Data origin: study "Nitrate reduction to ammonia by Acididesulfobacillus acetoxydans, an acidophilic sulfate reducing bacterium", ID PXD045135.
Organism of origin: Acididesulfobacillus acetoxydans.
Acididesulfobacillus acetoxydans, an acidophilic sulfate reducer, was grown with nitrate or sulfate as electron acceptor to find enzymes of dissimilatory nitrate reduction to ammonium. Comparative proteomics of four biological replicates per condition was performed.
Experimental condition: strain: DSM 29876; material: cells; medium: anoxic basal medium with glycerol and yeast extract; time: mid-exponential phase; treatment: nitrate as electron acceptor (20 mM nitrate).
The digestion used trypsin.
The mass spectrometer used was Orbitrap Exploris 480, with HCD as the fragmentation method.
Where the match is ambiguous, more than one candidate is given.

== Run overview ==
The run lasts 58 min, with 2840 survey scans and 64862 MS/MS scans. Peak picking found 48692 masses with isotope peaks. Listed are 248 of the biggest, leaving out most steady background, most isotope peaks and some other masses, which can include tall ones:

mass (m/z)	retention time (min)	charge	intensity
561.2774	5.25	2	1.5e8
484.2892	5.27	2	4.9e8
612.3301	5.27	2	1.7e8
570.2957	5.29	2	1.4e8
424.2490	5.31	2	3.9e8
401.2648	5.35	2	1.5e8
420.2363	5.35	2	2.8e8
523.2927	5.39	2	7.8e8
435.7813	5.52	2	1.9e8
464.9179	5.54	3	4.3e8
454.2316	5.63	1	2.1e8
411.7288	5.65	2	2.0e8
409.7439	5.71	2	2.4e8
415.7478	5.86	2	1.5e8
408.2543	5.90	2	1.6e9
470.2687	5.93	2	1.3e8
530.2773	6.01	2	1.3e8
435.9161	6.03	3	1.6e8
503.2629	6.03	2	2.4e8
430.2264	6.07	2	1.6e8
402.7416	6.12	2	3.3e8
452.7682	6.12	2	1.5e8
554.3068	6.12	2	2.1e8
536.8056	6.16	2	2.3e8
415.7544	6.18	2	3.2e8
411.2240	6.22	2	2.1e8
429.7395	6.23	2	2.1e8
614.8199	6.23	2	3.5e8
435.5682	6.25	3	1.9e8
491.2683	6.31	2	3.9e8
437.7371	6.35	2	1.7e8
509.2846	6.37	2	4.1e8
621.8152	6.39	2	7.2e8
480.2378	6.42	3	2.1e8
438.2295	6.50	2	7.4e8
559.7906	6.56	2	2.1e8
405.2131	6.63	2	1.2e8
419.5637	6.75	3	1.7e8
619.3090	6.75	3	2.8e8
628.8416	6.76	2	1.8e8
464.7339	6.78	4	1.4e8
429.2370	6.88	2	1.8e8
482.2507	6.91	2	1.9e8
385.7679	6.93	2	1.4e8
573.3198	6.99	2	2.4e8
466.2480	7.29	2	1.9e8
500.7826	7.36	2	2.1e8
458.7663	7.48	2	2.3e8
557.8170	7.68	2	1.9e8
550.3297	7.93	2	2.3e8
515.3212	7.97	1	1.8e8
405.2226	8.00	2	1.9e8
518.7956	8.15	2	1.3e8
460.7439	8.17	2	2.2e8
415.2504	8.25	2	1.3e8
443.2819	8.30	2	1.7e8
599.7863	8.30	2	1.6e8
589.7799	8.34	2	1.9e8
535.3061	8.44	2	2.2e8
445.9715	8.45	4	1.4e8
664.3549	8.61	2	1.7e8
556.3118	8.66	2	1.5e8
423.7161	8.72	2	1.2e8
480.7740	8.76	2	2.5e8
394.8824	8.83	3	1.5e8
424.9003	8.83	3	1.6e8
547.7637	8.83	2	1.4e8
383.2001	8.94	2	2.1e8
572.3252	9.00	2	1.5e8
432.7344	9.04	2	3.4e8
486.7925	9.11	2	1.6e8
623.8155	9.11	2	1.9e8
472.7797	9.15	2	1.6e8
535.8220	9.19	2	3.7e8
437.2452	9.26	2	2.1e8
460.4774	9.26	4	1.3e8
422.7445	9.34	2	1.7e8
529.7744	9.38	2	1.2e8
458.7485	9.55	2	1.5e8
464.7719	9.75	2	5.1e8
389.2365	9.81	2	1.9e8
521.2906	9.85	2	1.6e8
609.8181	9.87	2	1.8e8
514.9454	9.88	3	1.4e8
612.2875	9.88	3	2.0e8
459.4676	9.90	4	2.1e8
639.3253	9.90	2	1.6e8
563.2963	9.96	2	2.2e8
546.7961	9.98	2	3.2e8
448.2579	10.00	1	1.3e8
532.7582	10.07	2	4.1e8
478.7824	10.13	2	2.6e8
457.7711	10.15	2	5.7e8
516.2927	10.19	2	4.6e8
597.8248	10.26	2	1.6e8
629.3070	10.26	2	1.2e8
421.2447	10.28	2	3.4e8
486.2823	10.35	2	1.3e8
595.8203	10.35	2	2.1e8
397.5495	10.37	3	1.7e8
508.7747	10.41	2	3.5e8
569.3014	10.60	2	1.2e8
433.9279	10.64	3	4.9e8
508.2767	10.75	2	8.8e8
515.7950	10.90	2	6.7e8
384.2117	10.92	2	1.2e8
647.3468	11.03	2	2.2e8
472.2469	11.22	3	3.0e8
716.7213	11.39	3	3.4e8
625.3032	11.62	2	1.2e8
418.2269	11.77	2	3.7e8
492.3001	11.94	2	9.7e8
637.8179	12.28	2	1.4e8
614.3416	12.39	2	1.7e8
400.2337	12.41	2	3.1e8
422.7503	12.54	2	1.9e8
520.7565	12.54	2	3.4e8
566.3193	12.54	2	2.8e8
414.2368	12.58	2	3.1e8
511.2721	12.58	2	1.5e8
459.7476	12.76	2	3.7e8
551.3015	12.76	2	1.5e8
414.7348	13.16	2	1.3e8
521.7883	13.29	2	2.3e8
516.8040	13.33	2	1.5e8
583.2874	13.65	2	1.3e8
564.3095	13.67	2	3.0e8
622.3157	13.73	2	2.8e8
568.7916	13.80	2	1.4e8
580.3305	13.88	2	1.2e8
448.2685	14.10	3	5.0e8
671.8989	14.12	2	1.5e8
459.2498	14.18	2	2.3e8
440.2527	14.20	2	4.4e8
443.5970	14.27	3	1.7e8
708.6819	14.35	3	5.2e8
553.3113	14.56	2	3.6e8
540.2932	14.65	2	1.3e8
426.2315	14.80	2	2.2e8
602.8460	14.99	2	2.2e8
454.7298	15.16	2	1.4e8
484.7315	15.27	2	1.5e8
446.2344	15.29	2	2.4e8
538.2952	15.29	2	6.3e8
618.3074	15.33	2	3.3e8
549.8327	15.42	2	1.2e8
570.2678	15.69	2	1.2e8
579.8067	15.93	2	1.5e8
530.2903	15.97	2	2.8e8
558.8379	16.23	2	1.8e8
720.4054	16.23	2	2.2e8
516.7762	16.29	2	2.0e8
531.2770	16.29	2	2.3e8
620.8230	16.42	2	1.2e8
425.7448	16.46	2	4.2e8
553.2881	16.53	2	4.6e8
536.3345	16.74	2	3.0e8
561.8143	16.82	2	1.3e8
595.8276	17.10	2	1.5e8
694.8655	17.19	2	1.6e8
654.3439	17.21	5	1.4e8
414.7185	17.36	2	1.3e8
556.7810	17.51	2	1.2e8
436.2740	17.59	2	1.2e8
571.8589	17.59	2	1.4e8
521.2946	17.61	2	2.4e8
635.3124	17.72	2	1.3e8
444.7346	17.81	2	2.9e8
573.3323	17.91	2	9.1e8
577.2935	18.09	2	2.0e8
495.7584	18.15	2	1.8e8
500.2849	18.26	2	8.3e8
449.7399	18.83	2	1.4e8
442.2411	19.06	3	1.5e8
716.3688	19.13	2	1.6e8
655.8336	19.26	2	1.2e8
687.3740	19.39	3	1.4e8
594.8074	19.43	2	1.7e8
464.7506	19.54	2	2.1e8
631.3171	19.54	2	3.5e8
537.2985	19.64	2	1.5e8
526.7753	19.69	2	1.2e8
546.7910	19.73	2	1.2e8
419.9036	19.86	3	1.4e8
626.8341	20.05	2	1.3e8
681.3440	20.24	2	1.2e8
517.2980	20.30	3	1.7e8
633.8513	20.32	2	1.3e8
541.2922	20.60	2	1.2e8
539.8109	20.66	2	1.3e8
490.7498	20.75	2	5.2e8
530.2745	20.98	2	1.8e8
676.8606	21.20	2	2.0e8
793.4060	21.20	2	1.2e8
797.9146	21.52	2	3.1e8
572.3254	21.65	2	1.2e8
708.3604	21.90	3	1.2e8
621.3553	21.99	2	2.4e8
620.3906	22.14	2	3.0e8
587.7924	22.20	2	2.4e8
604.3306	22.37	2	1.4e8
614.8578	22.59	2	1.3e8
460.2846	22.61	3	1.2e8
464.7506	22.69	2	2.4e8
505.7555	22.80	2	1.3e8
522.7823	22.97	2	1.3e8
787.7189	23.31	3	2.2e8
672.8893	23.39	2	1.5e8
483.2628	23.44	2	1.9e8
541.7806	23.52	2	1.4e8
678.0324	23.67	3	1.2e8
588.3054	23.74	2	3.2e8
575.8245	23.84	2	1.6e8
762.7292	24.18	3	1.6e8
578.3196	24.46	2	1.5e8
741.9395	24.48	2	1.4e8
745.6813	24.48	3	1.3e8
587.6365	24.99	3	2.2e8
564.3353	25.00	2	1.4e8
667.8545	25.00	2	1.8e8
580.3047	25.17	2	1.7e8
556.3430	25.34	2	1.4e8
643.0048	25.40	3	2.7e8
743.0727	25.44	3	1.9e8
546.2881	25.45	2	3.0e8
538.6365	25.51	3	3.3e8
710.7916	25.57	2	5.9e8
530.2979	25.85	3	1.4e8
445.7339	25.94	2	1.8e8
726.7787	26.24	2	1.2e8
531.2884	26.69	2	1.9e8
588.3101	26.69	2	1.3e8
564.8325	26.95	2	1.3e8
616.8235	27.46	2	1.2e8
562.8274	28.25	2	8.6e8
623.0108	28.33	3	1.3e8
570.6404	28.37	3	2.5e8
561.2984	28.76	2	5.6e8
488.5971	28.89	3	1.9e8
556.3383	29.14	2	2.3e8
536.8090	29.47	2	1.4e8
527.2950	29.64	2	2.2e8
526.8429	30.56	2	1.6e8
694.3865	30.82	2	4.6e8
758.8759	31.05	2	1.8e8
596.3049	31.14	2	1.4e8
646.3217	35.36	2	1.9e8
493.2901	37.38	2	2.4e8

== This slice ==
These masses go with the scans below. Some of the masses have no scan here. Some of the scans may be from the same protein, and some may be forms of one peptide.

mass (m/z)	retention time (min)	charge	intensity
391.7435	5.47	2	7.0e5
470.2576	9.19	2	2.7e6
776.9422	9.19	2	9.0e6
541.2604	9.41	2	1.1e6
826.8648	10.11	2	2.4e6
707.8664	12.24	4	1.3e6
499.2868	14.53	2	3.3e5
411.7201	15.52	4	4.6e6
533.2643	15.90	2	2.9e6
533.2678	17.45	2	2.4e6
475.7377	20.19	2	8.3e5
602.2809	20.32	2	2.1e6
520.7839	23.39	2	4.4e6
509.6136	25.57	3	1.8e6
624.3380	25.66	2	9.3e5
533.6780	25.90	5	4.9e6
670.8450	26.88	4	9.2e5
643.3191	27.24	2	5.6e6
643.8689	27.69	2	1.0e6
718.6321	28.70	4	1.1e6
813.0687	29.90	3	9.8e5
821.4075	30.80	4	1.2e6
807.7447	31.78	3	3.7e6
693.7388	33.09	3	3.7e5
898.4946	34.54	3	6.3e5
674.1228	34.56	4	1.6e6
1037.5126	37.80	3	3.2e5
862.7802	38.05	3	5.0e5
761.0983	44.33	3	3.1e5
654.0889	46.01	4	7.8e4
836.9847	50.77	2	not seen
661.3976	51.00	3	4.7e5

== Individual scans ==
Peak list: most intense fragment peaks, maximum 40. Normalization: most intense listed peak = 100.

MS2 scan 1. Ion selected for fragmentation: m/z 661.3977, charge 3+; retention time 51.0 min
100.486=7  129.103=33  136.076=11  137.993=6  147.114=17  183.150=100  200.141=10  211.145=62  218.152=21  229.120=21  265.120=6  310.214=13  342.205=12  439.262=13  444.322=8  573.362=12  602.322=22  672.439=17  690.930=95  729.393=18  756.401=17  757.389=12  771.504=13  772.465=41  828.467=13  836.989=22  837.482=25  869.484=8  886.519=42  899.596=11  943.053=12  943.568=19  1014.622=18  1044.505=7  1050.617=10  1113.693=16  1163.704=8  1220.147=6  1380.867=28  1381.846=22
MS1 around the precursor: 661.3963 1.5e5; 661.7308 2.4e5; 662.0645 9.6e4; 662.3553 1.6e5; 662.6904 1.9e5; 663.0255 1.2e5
Explained peaks:
- 129.103: y(1)-H2O
- 136.076: Imm-Y
- 147.114: y(1)
- 183.150: a(2)
- 200.141: y(2)-H2O
- 211.145: b(2)
- 218.152: y(2)
- 229.120: internal VE
- 310.214: b(3)
- 342.205: internal LVE
- 439.262: b(4)
- 444.322: y(4)
- 573.362: y(5)
- 602.322: b(5)
- 672.439: y(6)
- 690.930: y(13)²⁺
- 756.401: b(7)
- 771.504: y(7)
- 772.465: y(14)²⁺
- 828.467: y(15)-NH3²⁺
- 836.989: y(15)²⁺
- 869.484: b(8)
- 886.519: y(16)²⁺
- 899.596: y(8)
- 943.053: y(17)²⁺
- 1014.622: y(9)
- 1113.693: y(10)
- 1380.867: y(13)
First choice: PLVEYPGIVDKVVELLAK 0.99
Protein: Glycerophosphodiester phosphodiesterase domain protein (DEACI_1307, A0A8S0WML7)

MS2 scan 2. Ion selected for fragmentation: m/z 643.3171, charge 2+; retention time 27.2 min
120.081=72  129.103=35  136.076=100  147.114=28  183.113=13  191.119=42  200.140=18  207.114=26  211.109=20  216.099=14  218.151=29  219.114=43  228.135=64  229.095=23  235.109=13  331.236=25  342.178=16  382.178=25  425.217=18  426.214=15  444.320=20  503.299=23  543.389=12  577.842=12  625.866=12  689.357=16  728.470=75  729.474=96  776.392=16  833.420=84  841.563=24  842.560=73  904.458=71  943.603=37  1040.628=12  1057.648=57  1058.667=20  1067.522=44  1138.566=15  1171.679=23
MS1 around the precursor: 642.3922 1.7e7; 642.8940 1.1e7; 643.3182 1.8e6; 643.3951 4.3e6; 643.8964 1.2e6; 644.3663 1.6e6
Explained peaks:
- 120.081: Imm-F
- 129.103: y(1)-H2O
- 136.076: Imm-Y
- 147.114: y(1)
- 191.119: a(2)
- 207.114: internal AY-CO
- 216.099: internal AGS
- 219.114: b(2)
- 235.109: internal AY
- 382.178: b(3)
- 503.299: y(4)
- 776.392: y(7)
- 833.420: y(8)
- 904.458: y(9)
- 1067.522: y(10)
- 1138.566: y(11)
First choice: FAYAGSGEWGLK 0.99
Protein: RNAP delta factor (DEACI_0385, A0A8S0W1R3)
Likely co-fragmented peptide: INNTLGQVLLAK, charge 2, m/z 642.40; its peaks: y(2) 218.151, b(2) 228.135, y(3) 331.236, b(3) 342.178, y(4) 444.320, y(5) 543.389, y(7) 728.470

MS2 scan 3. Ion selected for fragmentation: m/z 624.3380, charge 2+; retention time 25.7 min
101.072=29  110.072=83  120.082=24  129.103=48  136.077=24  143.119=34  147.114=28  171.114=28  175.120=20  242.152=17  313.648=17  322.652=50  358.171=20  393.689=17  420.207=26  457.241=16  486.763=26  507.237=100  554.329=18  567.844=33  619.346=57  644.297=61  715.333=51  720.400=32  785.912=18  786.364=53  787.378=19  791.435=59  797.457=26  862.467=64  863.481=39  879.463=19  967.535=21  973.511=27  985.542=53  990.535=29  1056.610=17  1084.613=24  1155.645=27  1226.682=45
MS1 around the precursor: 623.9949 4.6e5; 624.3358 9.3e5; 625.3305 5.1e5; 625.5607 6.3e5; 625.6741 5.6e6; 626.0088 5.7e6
Explained peaks:
- 101.072: Imm-Q
- 120.082: Imm-F
- 129.103: y(1)-H2O
- 147.114: y(1)
- 457.241: b(5)
- 486.763: y(9)-H2O²⁺
- 619.346: y(5)
- 720.400: y(6)
- 791.435: y(7)
- 862.467: y(8)
- 973.511: y(9)-NH3
- 990.535: y(9)
First choice: SGIQAATPDLFK 0.99
Protein: Prephenate dehydrogenase (DEACI_2592, A0A8S0X5Y1)
Likely co-fragmented peptide: GLLERIDTSVAAHSGMGR, charge 3, m/z 624.00; its peaks: b(2) 171.114, y(1) 175.120, y(4) 420.207, y(5) 507.237, y(6) 644.297, y(7) 715.333, b(7) 797.457, b(9) 985.542, b(10) 1084.613, b(11) 1155.645, b(12) 1226.682

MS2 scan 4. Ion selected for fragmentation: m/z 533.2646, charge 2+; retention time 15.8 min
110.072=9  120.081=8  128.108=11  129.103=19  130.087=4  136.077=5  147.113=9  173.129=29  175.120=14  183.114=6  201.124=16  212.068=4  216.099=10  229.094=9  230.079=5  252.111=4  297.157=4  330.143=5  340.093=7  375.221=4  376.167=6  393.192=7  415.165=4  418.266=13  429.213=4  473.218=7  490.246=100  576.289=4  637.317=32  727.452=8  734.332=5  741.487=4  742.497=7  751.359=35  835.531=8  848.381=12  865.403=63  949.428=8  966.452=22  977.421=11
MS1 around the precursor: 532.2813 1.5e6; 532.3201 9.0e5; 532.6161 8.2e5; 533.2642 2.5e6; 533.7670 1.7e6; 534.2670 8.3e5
Explained peaks:
- 120.081: Imm-F
- 173.129: a(2)
- 175.120: y(1)
- 183.114: b(2)-H2O
- 201.124: b(2)
- 216.099: internal TN
- 229.094: internal NN
- 297.157: b(3)-H2O
- 330.143: internal TNN
- 376.167: y(3)-NH3
- 393.192: y(3)
- 429.213: b(4)
- 473.218: y(4)-NH3
- 490.246: y(4)
- 637.317: y(5)
- 734.332: y(6)-NH3
- 751.359: y(6)
- 848.381: y(7)-NH3
- 865.403: y(7)
- 949.428: y(8)-NH3
- 966.452: y(8)
First choice: VTNNFPSMR 0.99
Protein: Beta-defensin antibiotic antimicrobial defensin beta signal defensin bd-32 defb-32 (DEACI_2519, A0A8S0W8J0)

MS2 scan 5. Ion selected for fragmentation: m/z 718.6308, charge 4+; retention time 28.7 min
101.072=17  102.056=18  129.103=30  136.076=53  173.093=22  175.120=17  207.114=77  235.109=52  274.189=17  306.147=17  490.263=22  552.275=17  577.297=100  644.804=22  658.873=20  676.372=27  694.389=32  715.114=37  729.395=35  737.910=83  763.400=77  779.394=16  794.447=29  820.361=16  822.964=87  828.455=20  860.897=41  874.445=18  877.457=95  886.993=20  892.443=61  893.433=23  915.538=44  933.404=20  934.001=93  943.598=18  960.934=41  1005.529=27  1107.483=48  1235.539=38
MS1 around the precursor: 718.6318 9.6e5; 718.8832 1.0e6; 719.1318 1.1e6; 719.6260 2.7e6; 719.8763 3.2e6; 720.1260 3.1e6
Explained peaks:
- 102.056: Imm-E
- 173.093: b(2)
- 175.120: y(1)
- 274.189: y(2)
- 490.263: y(4)
- 577.297: y(5)
- 676.372: y(6)
- 763.400: y(7)
- 779.394: b(16)²⁺
- 877.457: b(18)²⁺
- 892.443: y(8)
- 934.001: b(19)²⁺
- 1005.529: y(9)
First choice: TAASDDGKTAATKIEPPVILESVSSEVR 0.90
Protein: Beta-defensin antibiotic antimicrobial defensin beta signal defensin bd-32 defb-32 (DEACI_2519, A0A8S0W8J0)

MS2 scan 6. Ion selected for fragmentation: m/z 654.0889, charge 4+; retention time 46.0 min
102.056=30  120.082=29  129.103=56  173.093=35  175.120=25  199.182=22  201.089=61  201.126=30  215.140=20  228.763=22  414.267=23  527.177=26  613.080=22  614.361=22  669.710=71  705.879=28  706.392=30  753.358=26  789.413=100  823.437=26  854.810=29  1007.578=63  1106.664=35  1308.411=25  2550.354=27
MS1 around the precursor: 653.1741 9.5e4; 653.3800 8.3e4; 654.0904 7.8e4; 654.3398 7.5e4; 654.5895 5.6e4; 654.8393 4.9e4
Explained peaks: none made
First choice: no confident match

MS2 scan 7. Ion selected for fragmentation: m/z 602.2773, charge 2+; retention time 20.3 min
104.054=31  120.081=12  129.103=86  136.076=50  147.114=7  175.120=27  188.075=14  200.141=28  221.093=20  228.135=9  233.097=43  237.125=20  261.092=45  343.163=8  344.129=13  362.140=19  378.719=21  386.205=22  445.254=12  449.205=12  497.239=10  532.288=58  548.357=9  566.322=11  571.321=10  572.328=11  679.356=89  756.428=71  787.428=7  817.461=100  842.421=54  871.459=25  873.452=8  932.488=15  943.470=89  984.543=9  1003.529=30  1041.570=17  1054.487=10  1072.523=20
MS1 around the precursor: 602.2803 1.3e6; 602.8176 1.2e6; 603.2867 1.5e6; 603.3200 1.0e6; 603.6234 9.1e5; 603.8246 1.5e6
Explained peaks:
- 104.054: Imm-M
- 120.081: Imm-F
- 136.076: Imm-Y
- 175.120: y(1)
- 233.097: a(2)
- 261.092: b(2)
- 344.129: b(3)-H2O
- 362.140: b(3)
- 445.254: y(4)
- 532.288: y(5)
- 679.356: y(6)
- 842.421: y(7)
- 943.470: y(8)
First choice: METYFSGNVR 0.99
Protein: Beta-defensin antibiotic antimicrobial defensin beta signal defensin bd-32 defb-32 (DEACI_2519, A0A8S0W8J0)
Likely co-fragmented peptide: AKADPGDIIFR, charge 2, m/z 601.84; its peaks: b(2) 200.141, b(4) 386.205, y(4) 548.357, y(7) 817.461, y(8) 932.488, y(9) 1003.529

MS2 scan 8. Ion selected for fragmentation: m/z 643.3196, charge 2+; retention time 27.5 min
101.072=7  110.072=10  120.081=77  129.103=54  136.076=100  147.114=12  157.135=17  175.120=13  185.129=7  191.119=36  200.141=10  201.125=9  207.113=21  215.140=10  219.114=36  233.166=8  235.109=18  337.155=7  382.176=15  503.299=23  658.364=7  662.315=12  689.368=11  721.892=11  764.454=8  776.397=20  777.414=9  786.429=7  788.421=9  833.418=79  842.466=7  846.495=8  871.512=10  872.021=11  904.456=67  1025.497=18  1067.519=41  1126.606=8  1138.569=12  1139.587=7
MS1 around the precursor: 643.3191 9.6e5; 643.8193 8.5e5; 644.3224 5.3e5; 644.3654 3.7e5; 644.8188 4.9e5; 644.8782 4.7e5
Same precursor as scan 2 and at about the same time. Shared peaks include scan 2's b(3), y(1), y(4), y(7), y(8), y(9), y(10) and y(11).
Explained peaks:
- 120.081: Imm-F
- 129.103: y(1)-H2O
- 136.076: Imm-Y
- 147.114: y(1)
- 191.119: a(2)
- 207.113: internal AY-CO
- 219.114: b(2)
- 235.109: internal AY
- 382.176: b(3)
- 503.299: y(4)
- 689.368: y(6)
- 776.397: y(7)
- 833.418: y(8)
- 904.456: y(9)
- 1067.519: y(10)
- 1138.569: y(11)
First choice: FAYAGSGEWGLK 0.99
Protein: RNAP delta factor (DEACI_0385, A0A8S0W1R3)

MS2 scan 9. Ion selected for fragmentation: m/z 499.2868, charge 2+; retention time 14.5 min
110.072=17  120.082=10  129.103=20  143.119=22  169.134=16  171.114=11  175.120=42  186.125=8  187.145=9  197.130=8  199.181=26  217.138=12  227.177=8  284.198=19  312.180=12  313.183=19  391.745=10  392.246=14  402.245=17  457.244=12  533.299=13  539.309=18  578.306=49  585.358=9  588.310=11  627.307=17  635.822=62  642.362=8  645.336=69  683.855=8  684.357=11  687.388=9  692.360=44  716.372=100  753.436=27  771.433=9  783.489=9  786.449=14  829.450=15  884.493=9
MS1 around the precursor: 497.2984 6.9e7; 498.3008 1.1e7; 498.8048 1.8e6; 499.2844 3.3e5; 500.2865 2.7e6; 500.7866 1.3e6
Explained peaks:
- 110.072: Imm-H
- 175.120: y(1)
- 217.138: a(2)
- 402.245: y(3)
- 539.309: y(4)
- 578.306: b(5)-H2O
- 692.360: b(6)-H2O
- 753.436: y(6)
- 884.493: y(7)
First choice: LMTIHNLR 0.98
Protein: Queuine tRNA-ribosyltransferase (tgt, A0A8S0VX79)
Likely co-fragmented peptide: GLIAGADVQR, charge 2, m/z 500.29; its peaks: b(2) 171.114, b(3) 284.198, y(5) 588.310, y(6) 645.336, y(7) 716.372, y(8) 829.450

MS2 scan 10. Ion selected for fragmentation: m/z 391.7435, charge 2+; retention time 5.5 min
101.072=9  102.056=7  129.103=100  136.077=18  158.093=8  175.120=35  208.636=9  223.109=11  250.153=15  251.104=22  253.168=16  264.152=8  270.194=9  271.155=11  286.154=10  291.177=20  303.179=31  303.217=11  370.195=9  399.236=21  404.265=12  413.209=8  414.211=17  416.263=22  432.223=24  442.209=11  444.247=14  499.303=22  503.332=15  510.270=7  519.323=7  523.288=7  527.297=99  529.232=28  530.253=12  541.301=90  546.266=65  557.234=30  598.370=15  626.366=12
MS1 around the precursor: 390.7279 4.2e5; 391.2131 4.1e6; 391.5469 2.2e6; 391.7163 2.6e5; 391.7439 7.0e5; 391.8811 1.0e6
Explained peaks:
- 102.056: Imm-E
- 129.103: y(1)-H2O
- 271.155: y(5)²⁺
- 444.247: y(4)
- 523.288: y(5)-H2O
- 541.301: y(5)
First choice: LKPPEAK 0.40
Protein: Beta-defensin antibiotic antimicrobial defensin beta signal defensin bd-32 defb-32 (DEACI_2519, A0A8S0W8J0), if the peptide is right

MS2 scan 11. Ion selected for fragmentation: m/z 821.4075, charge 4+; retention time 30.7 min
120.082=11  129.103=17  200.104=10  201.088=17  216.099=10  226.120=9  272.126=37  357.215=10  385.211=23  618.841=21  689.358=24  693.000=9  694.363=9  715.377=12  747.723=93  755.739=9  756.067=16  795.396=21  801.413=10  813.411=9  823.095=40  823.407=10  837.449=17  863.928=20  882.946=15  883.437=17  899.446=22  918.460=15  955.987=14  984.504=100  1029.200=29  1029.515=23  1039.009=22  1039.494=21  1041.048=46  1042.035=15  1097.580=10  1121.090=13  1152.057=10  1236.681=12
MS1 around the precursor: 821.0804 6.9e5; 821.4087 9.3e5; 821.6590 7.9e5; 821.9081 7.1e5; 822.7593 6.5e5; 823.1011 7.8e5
Explained peaks:
- 120.082: Imm-F
- 200.104: b(2)
First choice: AQSFDQGKLSGTDIAYELLQSHGRPMNYR 0.60
Protein: RNAP delta factor (DEACI_0385, A0A8S0W1R3), if the peptide is right

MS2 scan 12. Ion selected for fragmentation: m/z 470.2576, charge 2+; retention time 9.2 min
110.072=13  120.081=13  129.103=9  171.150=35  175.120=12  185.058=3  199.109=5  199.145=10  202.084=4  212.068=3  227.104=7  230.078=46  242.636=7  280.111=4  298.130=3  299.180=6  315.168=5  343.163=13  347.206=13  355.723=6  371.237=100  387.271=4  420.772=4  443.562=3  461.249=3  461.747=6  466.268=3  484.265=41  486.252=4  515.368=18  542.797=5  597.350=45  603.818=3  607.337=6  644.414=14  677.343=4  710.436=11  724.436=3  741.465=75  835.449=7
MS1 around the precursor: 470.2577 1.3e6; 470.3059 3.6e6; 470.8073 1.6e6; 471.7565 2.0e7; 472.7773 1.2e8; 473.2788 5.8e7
Explained peaks:
- 110.072: Imm-H
- 175.120: y(1)
- 202.084: a(2)
- 212.068: b(2)-H2O
- 230.078: b(2)
- 242.636: y(4)²⁺
- 299.180: y(5)²⁺
- 315.168: a(3)
- 343.163: b(3)
- 347.206: y(3)
- 355.723: y(6)²⁺
- 461.249: prec-H2O²⁺
- 461.747: prec-NH3²⁺
- 484.265: y(4)
- 597.350: y(5)
- 710.436: y(6)
First choice: DNILHTAR 0.99
Protein: Uncharacterized ACR, COG1993 (DEACI_2098, A0A8S0WYD9)
Likely co-fragmented peptide: VVPEKVLR, charge 2, m/z 470.31; its peaks: b(2) 199.145, y(3) 387.271, y(4) 515.368, y(5) 644.414, y(6) 741.465

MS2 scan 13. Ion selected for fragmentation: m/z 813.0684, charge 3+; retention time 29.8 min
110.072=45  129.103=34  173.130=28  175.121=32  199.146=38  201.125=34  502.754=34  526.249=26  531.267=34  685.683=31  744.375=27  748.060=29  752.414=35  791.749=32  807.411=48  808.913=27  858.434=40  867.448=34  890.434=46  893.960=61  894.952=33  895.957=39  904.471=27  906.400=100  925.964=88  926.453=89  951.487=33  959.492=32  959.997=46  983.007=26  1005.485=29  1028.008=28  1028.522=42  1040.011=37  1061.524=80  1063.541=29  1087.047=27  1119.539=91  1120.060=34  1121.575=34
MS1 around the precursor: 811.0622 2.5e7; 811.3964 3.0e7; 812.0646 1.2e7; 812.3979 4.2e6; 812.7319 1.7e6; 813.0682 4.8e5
Explained peaks:
- 110.072: Imm-H
- 173.130: a(2)
- 175.121: y(1)
- 201.125: b(2)
- 744.375: y(12)²⁺
- 791.749: prec-CH4SO³⁺
- 807.411: prec-NH3³⁺
- 808.913: y(13)²⁺
- 890.434: y(14)²⁺
- 893.960: y(15)-CH4SO²⁺
- 925.964: y(15)²⁺
- 1040.011: y(17)²⁺
- 1063.541: b(10)
First choice: LSGTDIAYELLQSHGRPM[+15.9949]NYR 0.90
Protein: RNAP delta factor (DEACI_0385, A0A8S0W1R3)

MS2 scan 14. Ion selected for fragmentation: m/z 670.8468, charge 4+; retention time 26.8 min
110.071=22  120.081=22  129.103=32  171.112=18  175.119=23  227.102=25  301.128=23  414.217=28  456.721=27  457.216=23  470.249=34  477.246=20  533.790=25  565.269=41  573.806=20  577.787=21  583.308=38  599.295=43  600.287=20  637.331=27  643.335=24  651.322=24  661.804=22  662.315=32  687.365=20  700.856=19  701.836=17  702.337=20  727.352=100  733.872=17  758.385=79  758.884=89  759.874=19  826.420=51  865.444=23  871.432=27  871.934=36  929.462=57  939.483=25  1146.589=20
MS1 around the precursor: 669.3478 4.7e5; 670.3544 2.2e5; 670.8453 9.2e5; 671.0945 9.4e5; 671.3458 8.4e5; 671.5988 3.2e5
Explained peaks:
- 110.071: Imm-H
- 120.081: Imm-F
- 171.112: b(2)
- 175.119: y(1)
- 227.102: internal PE
- 470.249: y(4)
- 577.787: b(11)²⁺
- 583.308: y(10)²⁺
- 599.295: y(5)
- 651.322: b(12)²⁺
- 700.856: b(13)²⁺
- 727.352: y(6)
- 758.385: b(14)²⁺
- 758.884: b(14)²⁺+i
- 826.420: y(7)
- 871.432: b(16)²⁺
- 871.934: b(16)²⁺+i
- 939.483: y(8)
First choice: IGAGH[+15.9949]LHPHFAFVDPELVQESHAR 0.10 / IGAGHLH[+15.9949]PHFAFVDPELVQESHAR 0.10 / IGAGHLHPH[+15.9949]FAFVDPELVQESHAR 0.10
Too few site-determining ions to place the modification firmly.
Protein: Glycerophosphodiester phosphodiesterase domain protein (DEACI_1307, A0A8S0WML7), if the peptide is right

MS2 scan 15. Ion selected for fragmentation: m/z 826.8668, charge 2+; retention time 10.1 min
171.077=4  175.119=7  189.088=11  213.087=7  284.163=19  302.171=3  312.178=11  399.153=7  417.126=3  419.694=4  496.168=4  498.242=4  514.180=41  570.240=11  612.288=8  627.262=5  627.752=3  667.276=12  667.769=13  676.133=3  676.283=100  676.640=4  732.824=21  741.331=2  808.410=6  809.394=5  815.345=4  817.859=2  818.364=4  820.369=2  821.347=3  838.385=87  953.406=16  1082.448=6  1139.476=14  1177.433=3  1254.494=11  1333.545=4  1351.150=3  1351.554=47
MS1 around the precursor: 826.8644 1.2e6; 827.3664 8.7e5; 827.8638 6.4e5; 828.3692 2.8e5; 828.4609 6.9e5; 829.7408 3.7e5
Explained peaks:
- 171.077: b(2)-H2O
- 175.119: y(1)
- 189.088: b(2)
- 213.087: internal PD
- 284.163: b(3)-H2O
- 302.171: b(3)
- 312.178: y(2)
- 399.153: internal PDGE
- 417.126: internal DGED
- 419.694: y(7)²⁺
- 498.242: y(4)
- 514.180: internal PDGED
- 570.240: y(10)²⁺
- 612.288: y(5)
- 627.752: y(11)²⁺
- 667.276: y(12)-H2O²⁺
- 667.769: y(12)-NH3²⁺
- 676.283: y(12)²⁺
- 732.824: y(13)²⁺
- 741.331: y(6)
- 815.345: b(8)
- 817.859: prec-H2O²⁺
- 818.364: prec-H2O²⁺+i
- 820.369: y(7)-H2O
- 821.347: y(7)-NH3
- 838.385: y(7)
- 953.406: y(8)
- 1082.448: y(9)
- 1139.476: y(10)
- 1254.494: y(11)
- 1333.545: y(12)-H2O
- 1351.554: y(12)
First choice: TSLPDGEDPENGEHR 0.99
Protein: RNAP delta factor (DEACI_0385, A0A8S0W1R3)

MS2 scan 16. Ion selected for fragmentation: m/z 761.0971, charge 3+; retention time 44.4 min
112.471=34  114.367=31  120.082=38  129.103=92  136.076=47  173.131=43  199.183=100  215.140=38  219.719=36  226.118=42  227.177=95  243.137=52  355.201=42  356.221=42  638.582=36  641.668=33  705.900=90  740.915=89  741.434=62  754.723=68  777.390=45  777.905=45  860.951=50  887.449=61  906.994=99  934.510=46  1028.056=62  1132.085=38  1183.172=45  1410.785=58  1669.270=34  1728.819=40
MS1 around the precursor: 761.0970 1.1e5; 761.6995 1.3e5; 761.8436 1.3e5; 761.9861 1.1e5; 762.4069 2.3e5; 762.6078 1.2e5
Explained peaks:
- 129.103: y(1)-H2O
- 199.183: a(2)
- 227.177: b(2)
- 356.221: b(3)
- 705.900: y(12)²⁺
- 906.994: y(16)²⁺
- 1028.056: y(18)²⁺
- 1410.785: y(12)
First choice: LLELSSDLPIVLEVVDRNEK 0.60
Protein: Uncharacterized ACR, COG1993 (DEACI_2098, A0A8S0WYD9), if the peptide is right

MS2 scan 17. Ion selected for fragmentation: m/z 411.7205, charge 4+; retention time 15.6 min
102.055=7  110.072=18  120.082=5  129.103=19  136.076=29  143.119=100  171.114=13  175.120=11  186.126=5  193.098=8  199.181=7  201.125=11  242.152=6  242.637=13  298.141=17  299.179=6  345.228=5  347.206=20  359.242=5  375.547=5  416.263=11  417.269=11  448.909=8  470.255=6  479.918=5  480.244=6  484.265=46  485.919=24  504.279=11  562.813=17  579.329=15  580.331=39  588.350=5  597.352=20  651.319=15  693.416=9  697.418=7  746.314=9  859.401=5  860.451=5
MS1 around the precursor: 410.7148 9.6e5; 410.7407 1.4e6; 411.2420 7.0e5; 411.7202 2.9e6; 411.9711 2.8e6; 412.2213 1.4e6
Relative to scan 12, the neutral mass is about 704.35 Da heavier. Shared peaks include scan 12's y(1), y(3), y(4), y(4)²⁺, y(5) and y(5)²⁺.
Explained peaks:
- 102.055: Imm-E
- 110.072: Imm-H
- 136.076: Imm-Y
- 143.119: a(2)
- 171.114: b(2)
- 175.120: y(1)
- 186.126: internal GK
- 242.637: y(4)²⁺
- 299.179: y(5)²⁺
- 347.206: y(3)
- 375.547: y(10)³⁺
- 448.909: y(12)³⁺
- 470.255: y(8)²⁺
- 484.265: y(4)
- 562.813: y(10)²⁺
- 597.352: y(5)
First choice: GIEGYGKDNILHTAR 0.99
Protein: Uncharacterized ACR, COG1993 (DEACI_2098, A0A8S0WYD9)
Likely co-fragmented peptide: GAIYAGIR, charge 2, m/z 410.74; its peaks: b(3) 242.152, y(3) 345.228, y(4) 416.263, y(5) 579.329

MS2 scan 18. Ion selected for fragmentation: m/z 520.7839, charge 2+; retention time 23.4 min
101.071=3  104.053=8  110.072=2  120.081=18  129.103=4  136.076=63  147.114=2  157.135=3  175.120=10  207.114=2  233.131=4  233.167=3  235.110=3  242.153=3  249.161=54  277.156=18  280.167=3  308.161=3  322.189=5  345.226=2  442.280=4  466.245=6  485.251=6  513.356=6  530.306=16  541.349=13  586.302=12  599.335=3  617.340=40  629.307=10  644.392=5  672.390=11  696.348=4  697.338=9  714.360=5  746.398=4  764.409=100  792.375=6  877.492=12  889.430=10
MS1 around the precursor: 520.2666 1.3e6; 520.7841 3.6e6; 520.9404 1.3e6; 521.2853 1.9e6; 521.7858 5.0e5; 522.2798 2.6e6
Explained peaks:
- 101.071: Imm-Q
- 120.081: Imm-F
- 136.076: Imm-Y
- 175.120: y(1)
- 207.114: internal FS-CO
- 235.110: internal FS
- 249.161: a(2)
- 277.156: b(2)
- 345.226: y(3)
- 530.306: y(5)
- 599.335: y(6)-H2O
- 617.340: y(6)
- 746.398: y(7)-H2O
- 764.409: y(7)
- 877.492: y(8)
First choice: YLFSGQGIR 0.99
Protein: Beta-defensin antibiotic antimicrobial defensin beta signal defensin bd-32 defb-32 (DEACI_2519, A0A8S0W8J0)
Likely co-fragmented peptide: RITAVMPYYGYAR, charge 3, m/z 520.94; its peaks: b(4) 442.280, y(4) 466.245, b(5) 541.349, y(5) 629.307, b(6) 672.390, y(6) 792.375, y(7) 889.430

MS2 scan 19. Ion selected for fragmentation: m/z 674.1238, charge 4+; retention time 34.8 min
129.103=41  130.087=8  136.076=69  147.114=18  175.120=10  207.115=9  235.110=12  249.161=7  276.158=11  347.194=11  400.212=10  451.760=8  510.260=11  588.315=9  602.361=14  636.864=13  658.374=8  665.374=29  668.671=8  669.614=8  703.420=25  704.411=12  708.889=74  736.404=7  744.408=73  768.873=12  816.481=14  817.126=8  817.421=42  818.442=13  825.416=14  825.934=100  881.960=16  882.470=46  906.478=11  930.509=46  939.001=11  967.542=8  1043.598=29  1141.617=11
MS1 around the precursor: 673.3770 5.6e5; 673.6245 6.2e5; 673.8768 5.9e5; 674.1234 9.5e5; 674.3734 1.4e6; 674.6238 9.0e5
Explained peaks:
- 129.103: y(1)-H2O
- 130.087: y(1)-NH3
- 136.076: Imm-Y
- 147.114: y(1)
- 207.115: internal YA-CO
- 235.110: internal YA
- 276.158: y(2)
- 347.194: y(3)
- 400.212: b(8)-H2O²⁺
- 510.260: y(4)
- 588.315: b(5)
- 636.864: y(10)²⁺
- 665.374: y(11)²⁺
- 669.614: prec-H2O⁴⁺
- 708.889: y(12)²⁺
- 744.408: y(13)²⁺
- 817.421: b(8)
- 825.934: y(14)²⁺
- 882.470: y(15)²⁺
- 906.478: y(7)
- 930.509: b(9)
- 967.542: y(17)²⁺
- 1043.598: b(10)
First choice: KYPQAATGLLYASGPLRPWLYAEK 0.99
Protein: Glycerophosphodiester phosphodiesterase domain protein (DEACI_1307, A0A8S0WML7)

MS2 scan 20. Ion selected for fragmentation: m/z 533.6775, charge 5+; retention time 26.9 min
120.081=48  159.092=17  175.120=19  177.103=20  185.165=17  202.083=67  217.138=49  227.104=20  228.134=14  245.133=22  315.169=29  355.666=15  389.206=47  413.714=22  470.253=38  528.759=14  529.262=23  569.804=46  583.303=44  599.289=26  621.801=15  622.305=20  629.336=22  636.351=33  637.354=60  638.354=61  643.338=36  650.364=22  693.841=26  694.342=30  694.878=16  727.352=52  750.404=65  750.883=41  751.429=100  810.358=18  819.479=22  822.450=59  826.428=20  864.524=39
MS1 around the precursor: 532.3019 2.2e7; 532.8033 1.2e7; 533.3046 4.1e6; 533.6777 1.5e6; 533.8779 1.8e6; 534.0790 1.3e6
Explained peaks:
- 120.081: Imm-F
- 175.120: y(1)
- 355.666: y(6)-NH3²⁺
- 389.206: y(10)³⁺
- 413.714: y(7)²⁺
- 470.253: y(4)
- 569.804: b(11)²⁺
- 583.303: y(10)²⁺
- 599.289: y(5)
- 643.338: b(12)²⁺
- 727.352: y(6)
- 826.428: y(7)
First choice: IGAGHLHPHFAFVDPELVQESHAR 0.90
Protein: Glycerophosphodiester phosphodiesterase domain protein (DEACI_1307, A0A8S0WML7)

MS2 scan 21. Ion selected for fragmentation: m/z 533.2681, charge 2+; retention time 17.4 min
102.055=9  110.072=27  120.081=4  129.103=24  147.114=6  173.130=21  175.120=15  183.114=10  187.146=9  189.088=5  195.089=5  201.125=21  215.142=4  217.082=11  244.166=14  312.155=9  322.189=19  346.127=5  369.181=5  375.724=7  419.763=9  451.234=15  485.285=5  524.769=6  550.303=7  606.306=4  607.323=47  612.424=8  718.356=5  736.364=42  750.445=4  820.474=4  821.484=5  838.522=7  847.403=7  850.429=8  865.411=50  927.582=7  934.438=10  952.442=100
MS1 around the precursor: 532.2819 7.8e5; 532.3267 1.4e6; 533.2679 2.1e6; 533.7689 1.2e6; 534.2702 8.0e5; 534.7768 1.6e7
Explained peaks:
- 102.055: Imm-E
- 120.081: Imm-F
- 173.130: a(2)
- 175.120: y(1)
- 183.114: b(2)-H2O
- 189.088: internal SE-CO
- 201.125: b(2)
- 217.082: internal SE
- 312.155: b(3)-H2O
- 322.189: y(2)
- 346.127: internal SEE
- 451.234: y(3)
- 550.303: y(4)
- 607.323: y(5)
- 718.356: y(6)-H2O
- 736.364: y(6)
- 847.403: y(7)-H2O
- 865.411: y(7)
- 934.438: y(8)-H2O
- 952.442: y(8)
First choice: ISEEGVEFR 0.99
Protein: Queuine tRNA-ribosyltransferase (tgt, A0A8S0VX79)

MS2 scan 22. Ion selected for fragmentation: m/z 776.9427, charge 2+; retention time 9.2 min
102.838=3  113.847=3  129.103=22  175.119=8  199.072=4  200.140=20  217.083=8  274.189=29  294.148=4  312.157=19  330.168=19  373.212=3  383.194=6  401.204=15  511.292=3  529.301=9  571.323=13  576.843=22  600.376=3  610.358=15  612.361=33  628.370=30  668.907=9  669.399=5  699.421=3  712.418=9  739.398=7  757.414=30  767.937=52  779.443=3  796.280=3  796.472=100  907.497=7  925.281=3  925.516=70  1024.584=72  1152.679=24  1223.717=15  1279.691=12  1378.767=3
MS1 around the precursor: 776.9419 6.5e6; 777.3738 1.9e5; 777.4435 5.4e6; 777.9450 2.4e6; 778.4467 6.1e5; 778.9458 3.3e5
Explained peaks:
- 175.119: y(1)
- 199.072: b(2)-H2O
- 200.140: internal AK
- 217.083: b(2)
- 274.189: y(2)
- 312.157: b(3)-H2O
- 330.168: b(3)
- 373.212: a(4)
- 383.194: b(4)-H2O
- 401.204: b(4)
- 511.292: b(5)-H2O
- 529.301: b(5)
- 571.323: y(5)
- 576.843: y(10)²⁺
- 600.376: a(6)
- 610.358: b(6)-H2O
- 612.361: y(11)²⁺
- 628.370: b(6)
- 668.907: y(12)²⁺
- 699.421: y(6)
- 712.418: y(13)²⁺
- 739.398: b(7)-H2O
- 757.414: b(7)
- 767.937: prec-H2O²⁺
- 779.443: y(7)-NH3
- 796.472: y(7)
- 907.497: y(8)-H2O
- 925.516: y(8)
- 1024.584: y(9)
- 1152.679: y(10)
- 1223.717: y(11)
- 1279.691: b(12)
- 1378.767: b(13)
First choice: ESIAKVEPKPAEVR 0.99
Protein: Beta-defensin antibiotic antimicrobial defensin beta signal defensin bd-32 defb-32 (DEACI_2519, A0A8S0W8J0)

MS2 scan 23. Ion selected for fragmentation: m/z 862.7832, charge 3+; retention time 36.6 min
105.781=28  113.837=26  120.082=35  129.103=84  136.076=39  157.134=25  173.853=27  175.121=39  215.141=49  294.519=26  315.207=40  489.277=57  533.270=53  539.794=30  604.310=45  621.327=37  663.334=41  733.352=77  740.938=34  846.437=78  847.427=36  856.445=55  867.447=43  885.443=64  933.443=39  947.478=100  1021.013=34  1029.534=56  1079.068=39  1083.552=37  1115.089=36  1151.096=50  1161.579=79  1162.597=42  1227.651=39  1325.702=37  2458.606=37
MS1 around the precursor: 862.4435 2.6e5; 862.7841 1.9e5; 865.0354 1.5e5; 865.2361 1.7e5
Explained peaks: none made
First choice: not identified
Seems to contain ions of: EILDSRGNPTIEVDVTLEDGSLGR, charge 3, m/z 862.44; its peaks: y(1) 175.121, y(5) 489.277, y(7) 733.352, y(8) 846.437, b(8) 885.443, y(9) 947.478, y(11) 1161.579

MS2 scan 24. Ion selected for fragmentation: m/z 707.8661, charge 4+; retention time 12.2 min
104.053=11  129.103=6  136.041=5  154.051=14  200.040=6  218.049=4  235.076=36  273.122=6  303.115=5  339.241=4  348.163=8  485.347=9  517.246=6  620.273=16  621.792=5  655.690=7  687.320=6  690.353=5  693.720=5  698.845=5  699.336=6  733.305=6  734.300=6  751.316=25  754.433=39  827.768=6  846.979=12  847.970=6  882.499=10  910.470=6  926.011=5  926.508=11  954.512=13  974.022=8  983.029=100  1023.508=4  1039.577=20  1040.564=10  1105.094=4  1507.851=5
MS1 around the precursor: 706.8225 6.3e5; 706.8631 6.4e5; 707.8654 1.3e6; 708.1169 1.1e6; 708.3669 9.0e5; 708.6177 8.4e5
Explained peaks:
- 104.053: Imm-M
- 129.103: y(1)-H2O
- 235.076: b(2)
- 273.122: internal TGN
- 303.115: internal GNM
- 339.241: internal PLK
- 348.163: b(3)
- 485.347: y(4)
- 620.273: b(6)
- 655.690: y(20)³⁺
- 687.320: b(7)-CH4SO
- 733.305: b(7)-H2O
- 734.300: b(7)-NH3
- 751.316: b(7)
- 754.433: y(14)²⁺
- 827.768: y(25)³⁺
- 846.979: y(16)²⁺
- 882.499: y(17)²⁺
- 926.011: y(18)²⁺
- 954.512: y(19)²⁺
- 974.022: y(20)-H2O²⁺
- 983.029: y(20)²⁺
- 1039.577: y(21)²⁺
- 1105.094: y(22)²⁺
- 1507.851: y(14)
First choice: SM[+15.9949]ITGNMIGGSAGQPPKKDEAAGEPLKK 0.90
Protein: Beta-defensin antibiotic antimicrobial defensin beta signal defensin bd-32 defb-32 (DEACI_2519, A0A8S0W8J0)

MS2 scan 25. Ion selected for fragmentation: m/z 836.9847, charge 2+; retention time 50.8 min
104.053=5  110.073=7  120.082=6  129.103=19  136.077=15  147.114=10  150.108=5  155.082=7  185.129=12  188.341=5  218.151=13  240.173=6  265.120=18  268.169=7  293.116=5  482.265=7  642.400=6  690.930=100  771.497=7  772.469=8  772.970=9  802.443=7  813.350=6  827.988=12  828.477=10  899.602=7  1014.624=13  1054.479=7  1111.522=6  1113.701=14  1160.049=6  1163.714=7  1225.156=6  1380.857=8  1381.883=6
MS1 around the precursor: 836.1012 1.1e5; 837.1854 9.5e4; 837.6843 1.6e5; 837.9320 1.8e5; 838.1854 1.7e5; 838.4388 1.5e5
Compared with scan 1, this peptide measures about 309.22 Da lighter. Recurring here: scan 1's y(2), y(7), y(8), y(9), y(10), y(13), y(13)²⁺ and y(14)²⁺.
Explained peaks:
- 129.103: y(1)-H2O
- 136.077: Imm-Y
- 147.114: y(1)
- 155.082: internal PG
- 185.129: internal LA
- 218.151: y(2)
- 265.120: a(2)
- 268.169: internal PGI
- 293.116: b(2)
- 482.265: internal PGIVD
- 642.400: y(12)²⁺
- 690.930: y(13)²⁺
- 771.497: y(7)
- 772.469: y(14)²⁺
- 772.970: y(14)²⁺+i
- 827.988: prec-H2O²⁺
- 828.477: prec-NH3²⁺
- 899.602: y(8)
- 1014.624: y(9)
- 1113.701: y(10)
- 1380.857: y(13)
First choice: EYPGIVDKVVELLAK 0.99
Protein: Glycerophosphodiester phosphodiesterase domain protein (DEACI_1307, A0A8S0WML7)

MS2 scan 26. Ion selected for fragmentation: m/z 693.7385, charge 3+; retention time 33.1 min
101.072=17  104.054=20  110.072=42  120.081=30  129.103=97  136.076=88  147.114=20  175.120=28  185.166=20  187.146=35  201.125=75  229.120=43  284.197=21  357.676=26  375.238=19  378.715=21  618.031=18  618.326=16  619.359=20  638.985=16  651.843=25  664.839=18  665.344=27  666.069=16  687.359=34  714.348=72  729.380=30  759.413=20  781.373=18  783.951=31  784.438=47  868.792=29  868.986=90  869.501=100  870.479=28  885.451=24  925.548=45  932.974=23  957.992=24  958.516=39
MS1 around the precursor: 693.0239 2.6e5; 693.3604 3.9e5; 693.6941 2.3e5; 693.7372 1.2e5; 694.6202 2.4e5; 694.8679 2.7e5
Explained peaks:
- 101.072: Imm-Q
- 175.120: y(1)
- 201.125: a(2)
- 229.120: b(2)
- 284.197: internal LIG
- 357.676: y(6)²⁺
- 714.348: y(6)
- 783.951: y(13)²⁺
- 925.548: y(16)²⁺
First choice: DLIGLILQKKELPESPER at M+1 0.80
Protein: RNAP delta factor (DEACI_0385, A0A8S0W1R3), if the peptide is right

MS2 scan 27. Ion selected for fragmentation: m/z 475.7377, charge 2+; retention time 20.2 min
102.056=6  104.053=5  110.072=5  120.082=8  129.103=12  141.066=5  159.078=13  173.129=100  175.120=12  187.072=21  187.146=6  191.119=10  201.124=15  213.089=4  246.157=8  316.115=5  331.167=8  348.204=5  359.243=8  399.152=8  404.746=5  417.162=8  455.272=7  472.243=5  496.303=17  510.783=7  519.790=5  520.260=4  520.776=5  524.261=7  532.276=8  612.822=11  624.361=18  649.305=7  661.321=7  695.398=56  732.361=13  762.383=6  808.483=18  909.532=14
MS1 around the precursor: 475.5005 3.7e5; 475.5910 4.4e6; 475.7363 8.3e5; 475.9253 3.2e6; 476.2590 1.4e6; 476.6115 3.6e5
Explained peaks:
- 102.056: Imm-E
- 104.053: Imm-M
- 175.120: y(1)
- 520.260: y(4)
- 649.305: y(5)
- 762.383: y(6)
First choice: STLEDMVR 0.90
Protein: Beta-defensin antibiotic antimicrobial defensin beta signal defensin bd-32 defb-32 (DEACI_2519, A0A8S0W8J0)
Likely co-fragmented peptide: SLGEETIAQHLAR, charge 3, m/z 475.59; its peaks: b(2) 201.124, y(2) 246.157, y(5) 624.361, y(6) 695.398, y(7) 808.483, y(8) 909.532

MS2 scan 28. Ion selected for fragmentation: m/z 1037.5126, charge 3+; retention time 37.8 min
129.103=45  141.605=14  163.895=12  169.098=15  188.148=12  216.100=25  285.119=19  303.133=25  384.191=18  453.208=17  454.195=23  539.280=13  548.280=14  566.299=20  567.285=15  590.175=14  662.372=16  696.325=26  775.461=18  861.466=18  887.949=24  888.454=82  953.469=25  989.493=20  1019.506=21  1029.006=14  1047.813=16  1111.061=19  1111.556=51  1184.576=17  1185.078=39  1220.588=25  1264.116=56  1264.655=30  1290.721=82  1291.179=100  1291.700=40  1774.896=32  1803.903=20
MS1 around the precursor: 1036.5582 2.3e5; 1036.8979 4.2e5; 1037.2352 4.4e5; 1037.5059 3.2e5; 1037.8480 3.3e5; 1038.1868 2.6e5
Explained peaks: none made
First choice: unknown

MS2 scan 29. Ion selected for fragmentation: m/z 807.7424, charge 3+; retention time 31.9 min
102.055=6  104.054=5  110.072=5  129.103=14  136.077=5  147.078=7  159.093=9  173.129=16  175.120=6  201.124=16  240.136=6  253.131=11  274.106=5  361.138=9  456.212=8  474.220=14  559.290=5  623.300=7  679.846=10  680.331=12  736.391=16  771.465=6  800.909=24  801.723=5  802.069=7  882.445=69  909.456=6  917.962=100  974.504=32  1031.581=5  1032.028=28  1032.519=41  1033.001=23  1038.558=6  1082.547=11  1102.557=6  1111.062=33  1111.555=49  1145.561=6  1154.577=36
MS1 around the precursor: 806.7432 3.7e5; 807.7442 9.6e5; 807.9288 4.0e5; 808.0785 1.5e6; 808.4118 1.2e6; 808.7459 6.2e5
Against scan 13, this peptide measures about 15.98 Da lighter. Shared peaks include scan 13's b(2) and y(1). Shifted by that mass, divided by the ion's charge: that scan's y(12)²⁺ to 736.391, y(13)²⁺ to 800.909, y(14)²⁺ to 882.445, y(15)²⁺ to 917.962, y(17)²⁺ to 1032.028.
Explained peaks:
- 102.055: Imm-E
- 104.054: Imm-M
- 110.072: Imm-H
- 136.077: Imm-Y
- 173.129: a(2)
- 175.120: y(1)
- 201.124: b(2)
- 240.136: b(3)-H2O
- 274.106: internal GTD
- 361.138: internal SGTD
- 456.212: b(5)-H2O
- 474.220: b(5)
- 623.300: y(10)²⁺
- 679.846: y(11)²⁺
- 680.331: y(5)
- 736.391: y(12)²⁺
- 800.909: y(13)²⁺
- 802.069: prec-NH3³⁺
- 882.445: y(14)²⁺
- 909.456: y(15)-NH3²⁺
- 917.962: y(15)²⁺
- 974.504: y(16)²⁺
- 1032.028: y(17)²⁺
- 1082.547: y(18)²⁺
- 1102.557: y(19)-NH3²⁺
- 1111.062: y(19)²⁺
- 1111.555: y(19)²⁺+i
- 1145.561: y(20)-H2O²⁺
- 1154.577: y(20)²⁺
First choice: LSGTDIAYELLQSHGRPMNYR 0.99
Protein: RNAP delta factor (DEACI_0385, A0A8S0W1R3)

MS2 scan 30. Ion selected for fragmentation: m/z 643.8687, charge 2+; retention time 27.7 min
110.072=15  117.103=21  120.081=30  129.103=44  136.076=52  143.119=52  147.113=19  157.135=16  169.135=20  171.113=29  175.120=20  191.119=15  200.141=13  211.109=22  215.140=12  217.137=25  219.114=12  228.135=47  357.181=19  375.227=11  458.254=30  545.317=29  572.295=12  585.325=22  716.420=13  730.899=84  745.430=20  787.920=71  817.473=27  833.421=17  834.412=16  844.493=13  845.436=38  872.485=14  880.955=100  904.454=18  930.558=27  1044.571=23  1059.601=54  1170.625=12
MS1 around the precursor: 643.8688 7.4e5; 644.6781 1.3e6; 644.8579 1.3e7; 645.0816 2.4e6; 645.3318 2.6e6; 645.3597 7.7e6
Explained peaks:
- 129.103: y(1)-H2O
- 147.113: y(1)
- 200.141: a(2)
- 211.109: b(2)-NH3
- 228.135: b(2)
- 357.181: b(3)
- 375.227: y(3)
- 585.325: y(10)-H2O²⁺
- 716.420: y(6)
- 817.473: y(7)
- 930.558: y(8)
- 1059.601: y(9)
- 1170.625: y(10)-NH3
First choice: VQELTDLIVEK 0.99
Protein: Beta-defensin antibiotic antimicrobial defensin beta signal defensin bd-32 defb-32 (DEACI_2519, A0A8S0W8J0)

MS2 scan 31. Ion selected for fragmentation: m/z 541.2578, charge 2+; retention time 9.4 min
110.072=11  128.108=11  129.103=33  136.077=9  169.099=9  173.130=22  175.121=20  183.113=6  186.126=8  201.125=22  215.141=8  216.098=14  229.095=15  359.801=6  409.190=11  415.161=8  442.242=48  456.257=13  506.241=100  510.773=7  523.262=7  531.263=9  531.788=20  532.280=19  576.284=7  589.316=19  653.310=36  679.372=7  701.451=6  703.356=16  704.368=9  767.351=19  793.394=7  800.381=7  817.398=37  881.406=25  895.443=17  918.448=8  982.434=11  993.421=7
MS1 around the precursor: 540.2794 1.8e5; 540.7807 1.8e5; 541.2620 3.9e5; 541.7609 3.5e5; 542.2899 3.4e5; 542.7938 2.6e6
Against scan 4, the neutral mass is about 15.99 Da heavier. The peaks in common include that scan's b(2) and y(1). Moved by the same mass: that scan's y(3) to 409.190, y(4) to 506.241, y(5) to 653.310, y(6) to 767.351, y(7) to 881.406.
Explained peaks:
- 173.130: a(2)
- 175.121: y(1)
- 183.113: b(2)-H2O
- 201.125: b(2)
- 216.098: internal TN
- 229.095: internal NN
- 409.190: y(3)
- 442.242: y(4)-CH4SO
- 506.241: y(4)
- 576.284: b(5)
- 589.316: y(5)-CH4SO
- 653.310: y(5)
- 703.356: y(6)-CH4SO
- 767.351: y(6)
- 817.398: y(7)-CH4SO
- 881.406: y(7)
- 918.448: y(8)-CH4SO
- 982.434: y(8)
First choice: VTNNFPSM[+15.9949]R 0.90
Protein: Beta-defensin antibiotic antimicrobial defensin beta signal defensin bd-32 defb-32 (DEACI_2519, A0A8S0W8J0)

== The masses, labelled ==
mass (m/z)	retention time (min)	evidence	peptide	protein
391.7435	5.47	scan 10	LKPPEAK (only a guess)	Beta-defensin antibiotic antimicrobial defensin beta signal defensin bd-32 defb-32 (A0A8S0W8J0), if the peptide is right
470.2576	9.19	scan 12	DNILHTAR	Uncharacterized ACR, COG1993 (A0A8S0WYD9)
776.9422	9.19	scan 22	ESIAKVEPKPAEVR	Beta-defensin antibiotic antimicrobial defensin beta signal defensin bd-32 defb-32 (A0A8S0W8J0)
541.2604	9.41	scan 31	VTNNFPSM[+15.9949]R	Beta-defensin antibiotic antimicrobial defensin beta signal defensin bd-32 defb-32 (A0A8S0W8J0)
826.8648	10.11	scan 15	TSLPDGEDPENGEHR	RNAP delta factor (A0A8S0W1R3)
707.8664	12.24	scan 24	SM[+15.9949]ITGNMIGGSAGQPPKKDEAAGEPLKK	Beta-defensin antibiotic antimicrobial defensin beta signal defensin bd-32 defb-32 (A0A8S0W8J0)
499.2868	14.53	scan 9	LMTIHNLR	tgt
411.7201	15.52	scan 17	GIEGYGKDNILHTAR	Uncharacterized ACR, COG1993 (A0A8S0WYD9)
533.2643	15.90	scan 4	VTNNFPSMR	Beta-defensin antibiotic antimicrobial defensin beta signal defensin bd-32 defb-32 (A0A8S0W8J0)
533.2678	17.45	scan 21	ISEEGVEFR	tgt
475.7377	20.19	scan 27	STLEDMVR	Beta-defensin antibiotic antimicrobial defensin beta signal defensin bd-32 defb-32 (A0A8S0W8J0)
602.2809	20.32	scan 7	METYFSGNVR	Beta-defensin antibiotic antimicrobial defensin beta signal defensin bd-32 defb-32 (A0A8S0W8J0)
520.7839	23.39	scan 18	YLFSGQGIR	Beta-defensin antibiotic antimicrobial defensin beta signal defensin bd-32 defb-32 (A0A8S0W8J0)
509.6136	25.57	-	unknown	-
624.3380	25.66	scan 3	SGIQAATPDLFK	Prephenate dehydrogenase (A0A8S0X5Y1)
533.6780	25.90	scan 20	IGAGHLHPHFAFVDPELVQESHAR	Glycerophosphodiester phosphodiesterase domain protein (A0A8S0WML7)
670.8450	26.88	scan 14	IGAGH[+15.9949]LHPHFAFVDPELVQESHAR (only a guess)	Glycerophosphodiester phosphodiesterase domain protein (A0A8S0WML7), if the peptide is right
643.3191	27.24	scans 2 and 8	FAYAGSGEWGLK	RNAP delta factor (A0A8S0W1R3)
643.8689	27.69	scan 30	VQELTDLIVEK	Beta-defensin antibiotic antimicrobial defensin beta signal defensin bd-32 defb-32 (A0A8S0W8J0)
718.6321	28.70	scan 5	TAASDDGKTAATKIEPPVILESVSSEVR	Beta-defensin antibiotic antimicrobial defensin beta signal defensin bd-32 defb-32 (A0A8S0W8J0)
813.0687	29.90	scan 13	LSGTDIAYELLQSHGRPM[+15.9949]NYR	RNAP delta factor (A0A8S0W1R3)
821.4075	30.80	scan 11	AQSFDQGKLSGTDIAYELLQSHGRPMNYR (uncertain)	RNAP delta factor (A0A8S0W1R3), if the peptide is right
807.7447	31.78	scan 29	LSGTDIAYELLQSHGRPMNYR	RNAP delta factor (A0A8S0W1R3)
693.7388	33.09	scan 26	DLIGLILQKKELPESPER at M+1 (uncertain)	RNAP delta factor (A0A8S0W1R3), if the peptide is right
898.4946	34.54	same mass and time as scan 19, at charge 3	KYPQAATGLLYASGPLRPWLYAEK	Glycerophosphodiester phosphodiesterase domain protein (A0A8S0WML7)
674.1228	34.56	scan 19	KYPQAATGLLYASGPLRPWLYAEK	Glycerophosphodiester phosphodiesterase domain protein (A0A8S0WML7)
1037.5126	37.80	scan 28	unknown	-
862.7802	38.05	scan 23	unknown	-
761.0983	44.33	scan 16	LLELSSDLPIVLEVVDRNEK (uncertain)	Uncharacterized ACR, COG1993 (A0A8S0WYD9), if the peptide is right
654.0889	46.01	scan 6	unknown	-
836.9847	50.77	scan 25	EYPGIVDKVVELLAK	Glycerophosphodiester phosphodiesterase domain protein (A0A8S0WML7)
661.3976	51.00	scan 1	PLVEYPGIVDKVVELLAK	Glycerophosphodiester phosphodiesterase domain protein (A0A8S0WML7)

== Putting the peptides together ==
- Scans 1, 19, 20 and 25: 4 peptides of Glycerophosphodiester phosphodiesterase domain protein (DEACI_1307, A0A8S0WML7). These scans cover residues 110-127 and 150-197 of its 251 residues. Scan 14 may belong here too.
- Scans 2, 8, 13, 15 and 29: 3 peptides of RNAP delta factor (DEACI_0385, A0A8S0W1R3). These scans cover residues 10-30, 62-73 and 104-118 of its 160 residues. Scans 11 and 26 may belong here too.
- Scans 4, 5, 7, 18, 22, 24, 27, 30 and 31: 8 peptides of Beta-defensin antibiotic antimicrobial defensin beta signal defensin bd-32 defb-32 (DEACI_2519, A0A8S0W8J0). These scans cover residues 1-21, 79-95, 172-199, 255-282, 311-324 and 553-561 of its 630 residues. Scan 10 may belong here too.
- Scans 9 and 21: 2 peptides of Queuine tRNA-ribosyltransferase (tgt, A0A8S0VX79). These scans cover residues 131-139 and 355-362 of its 395 residues.
- Scans 12 and 17: 2 peptides of Uncharacterized ACR, COG1993 (DEACI_2098, A0A8S0WYD9). These scans cover residues 44-58 of its 108 residues. Scan 16 may belong here too.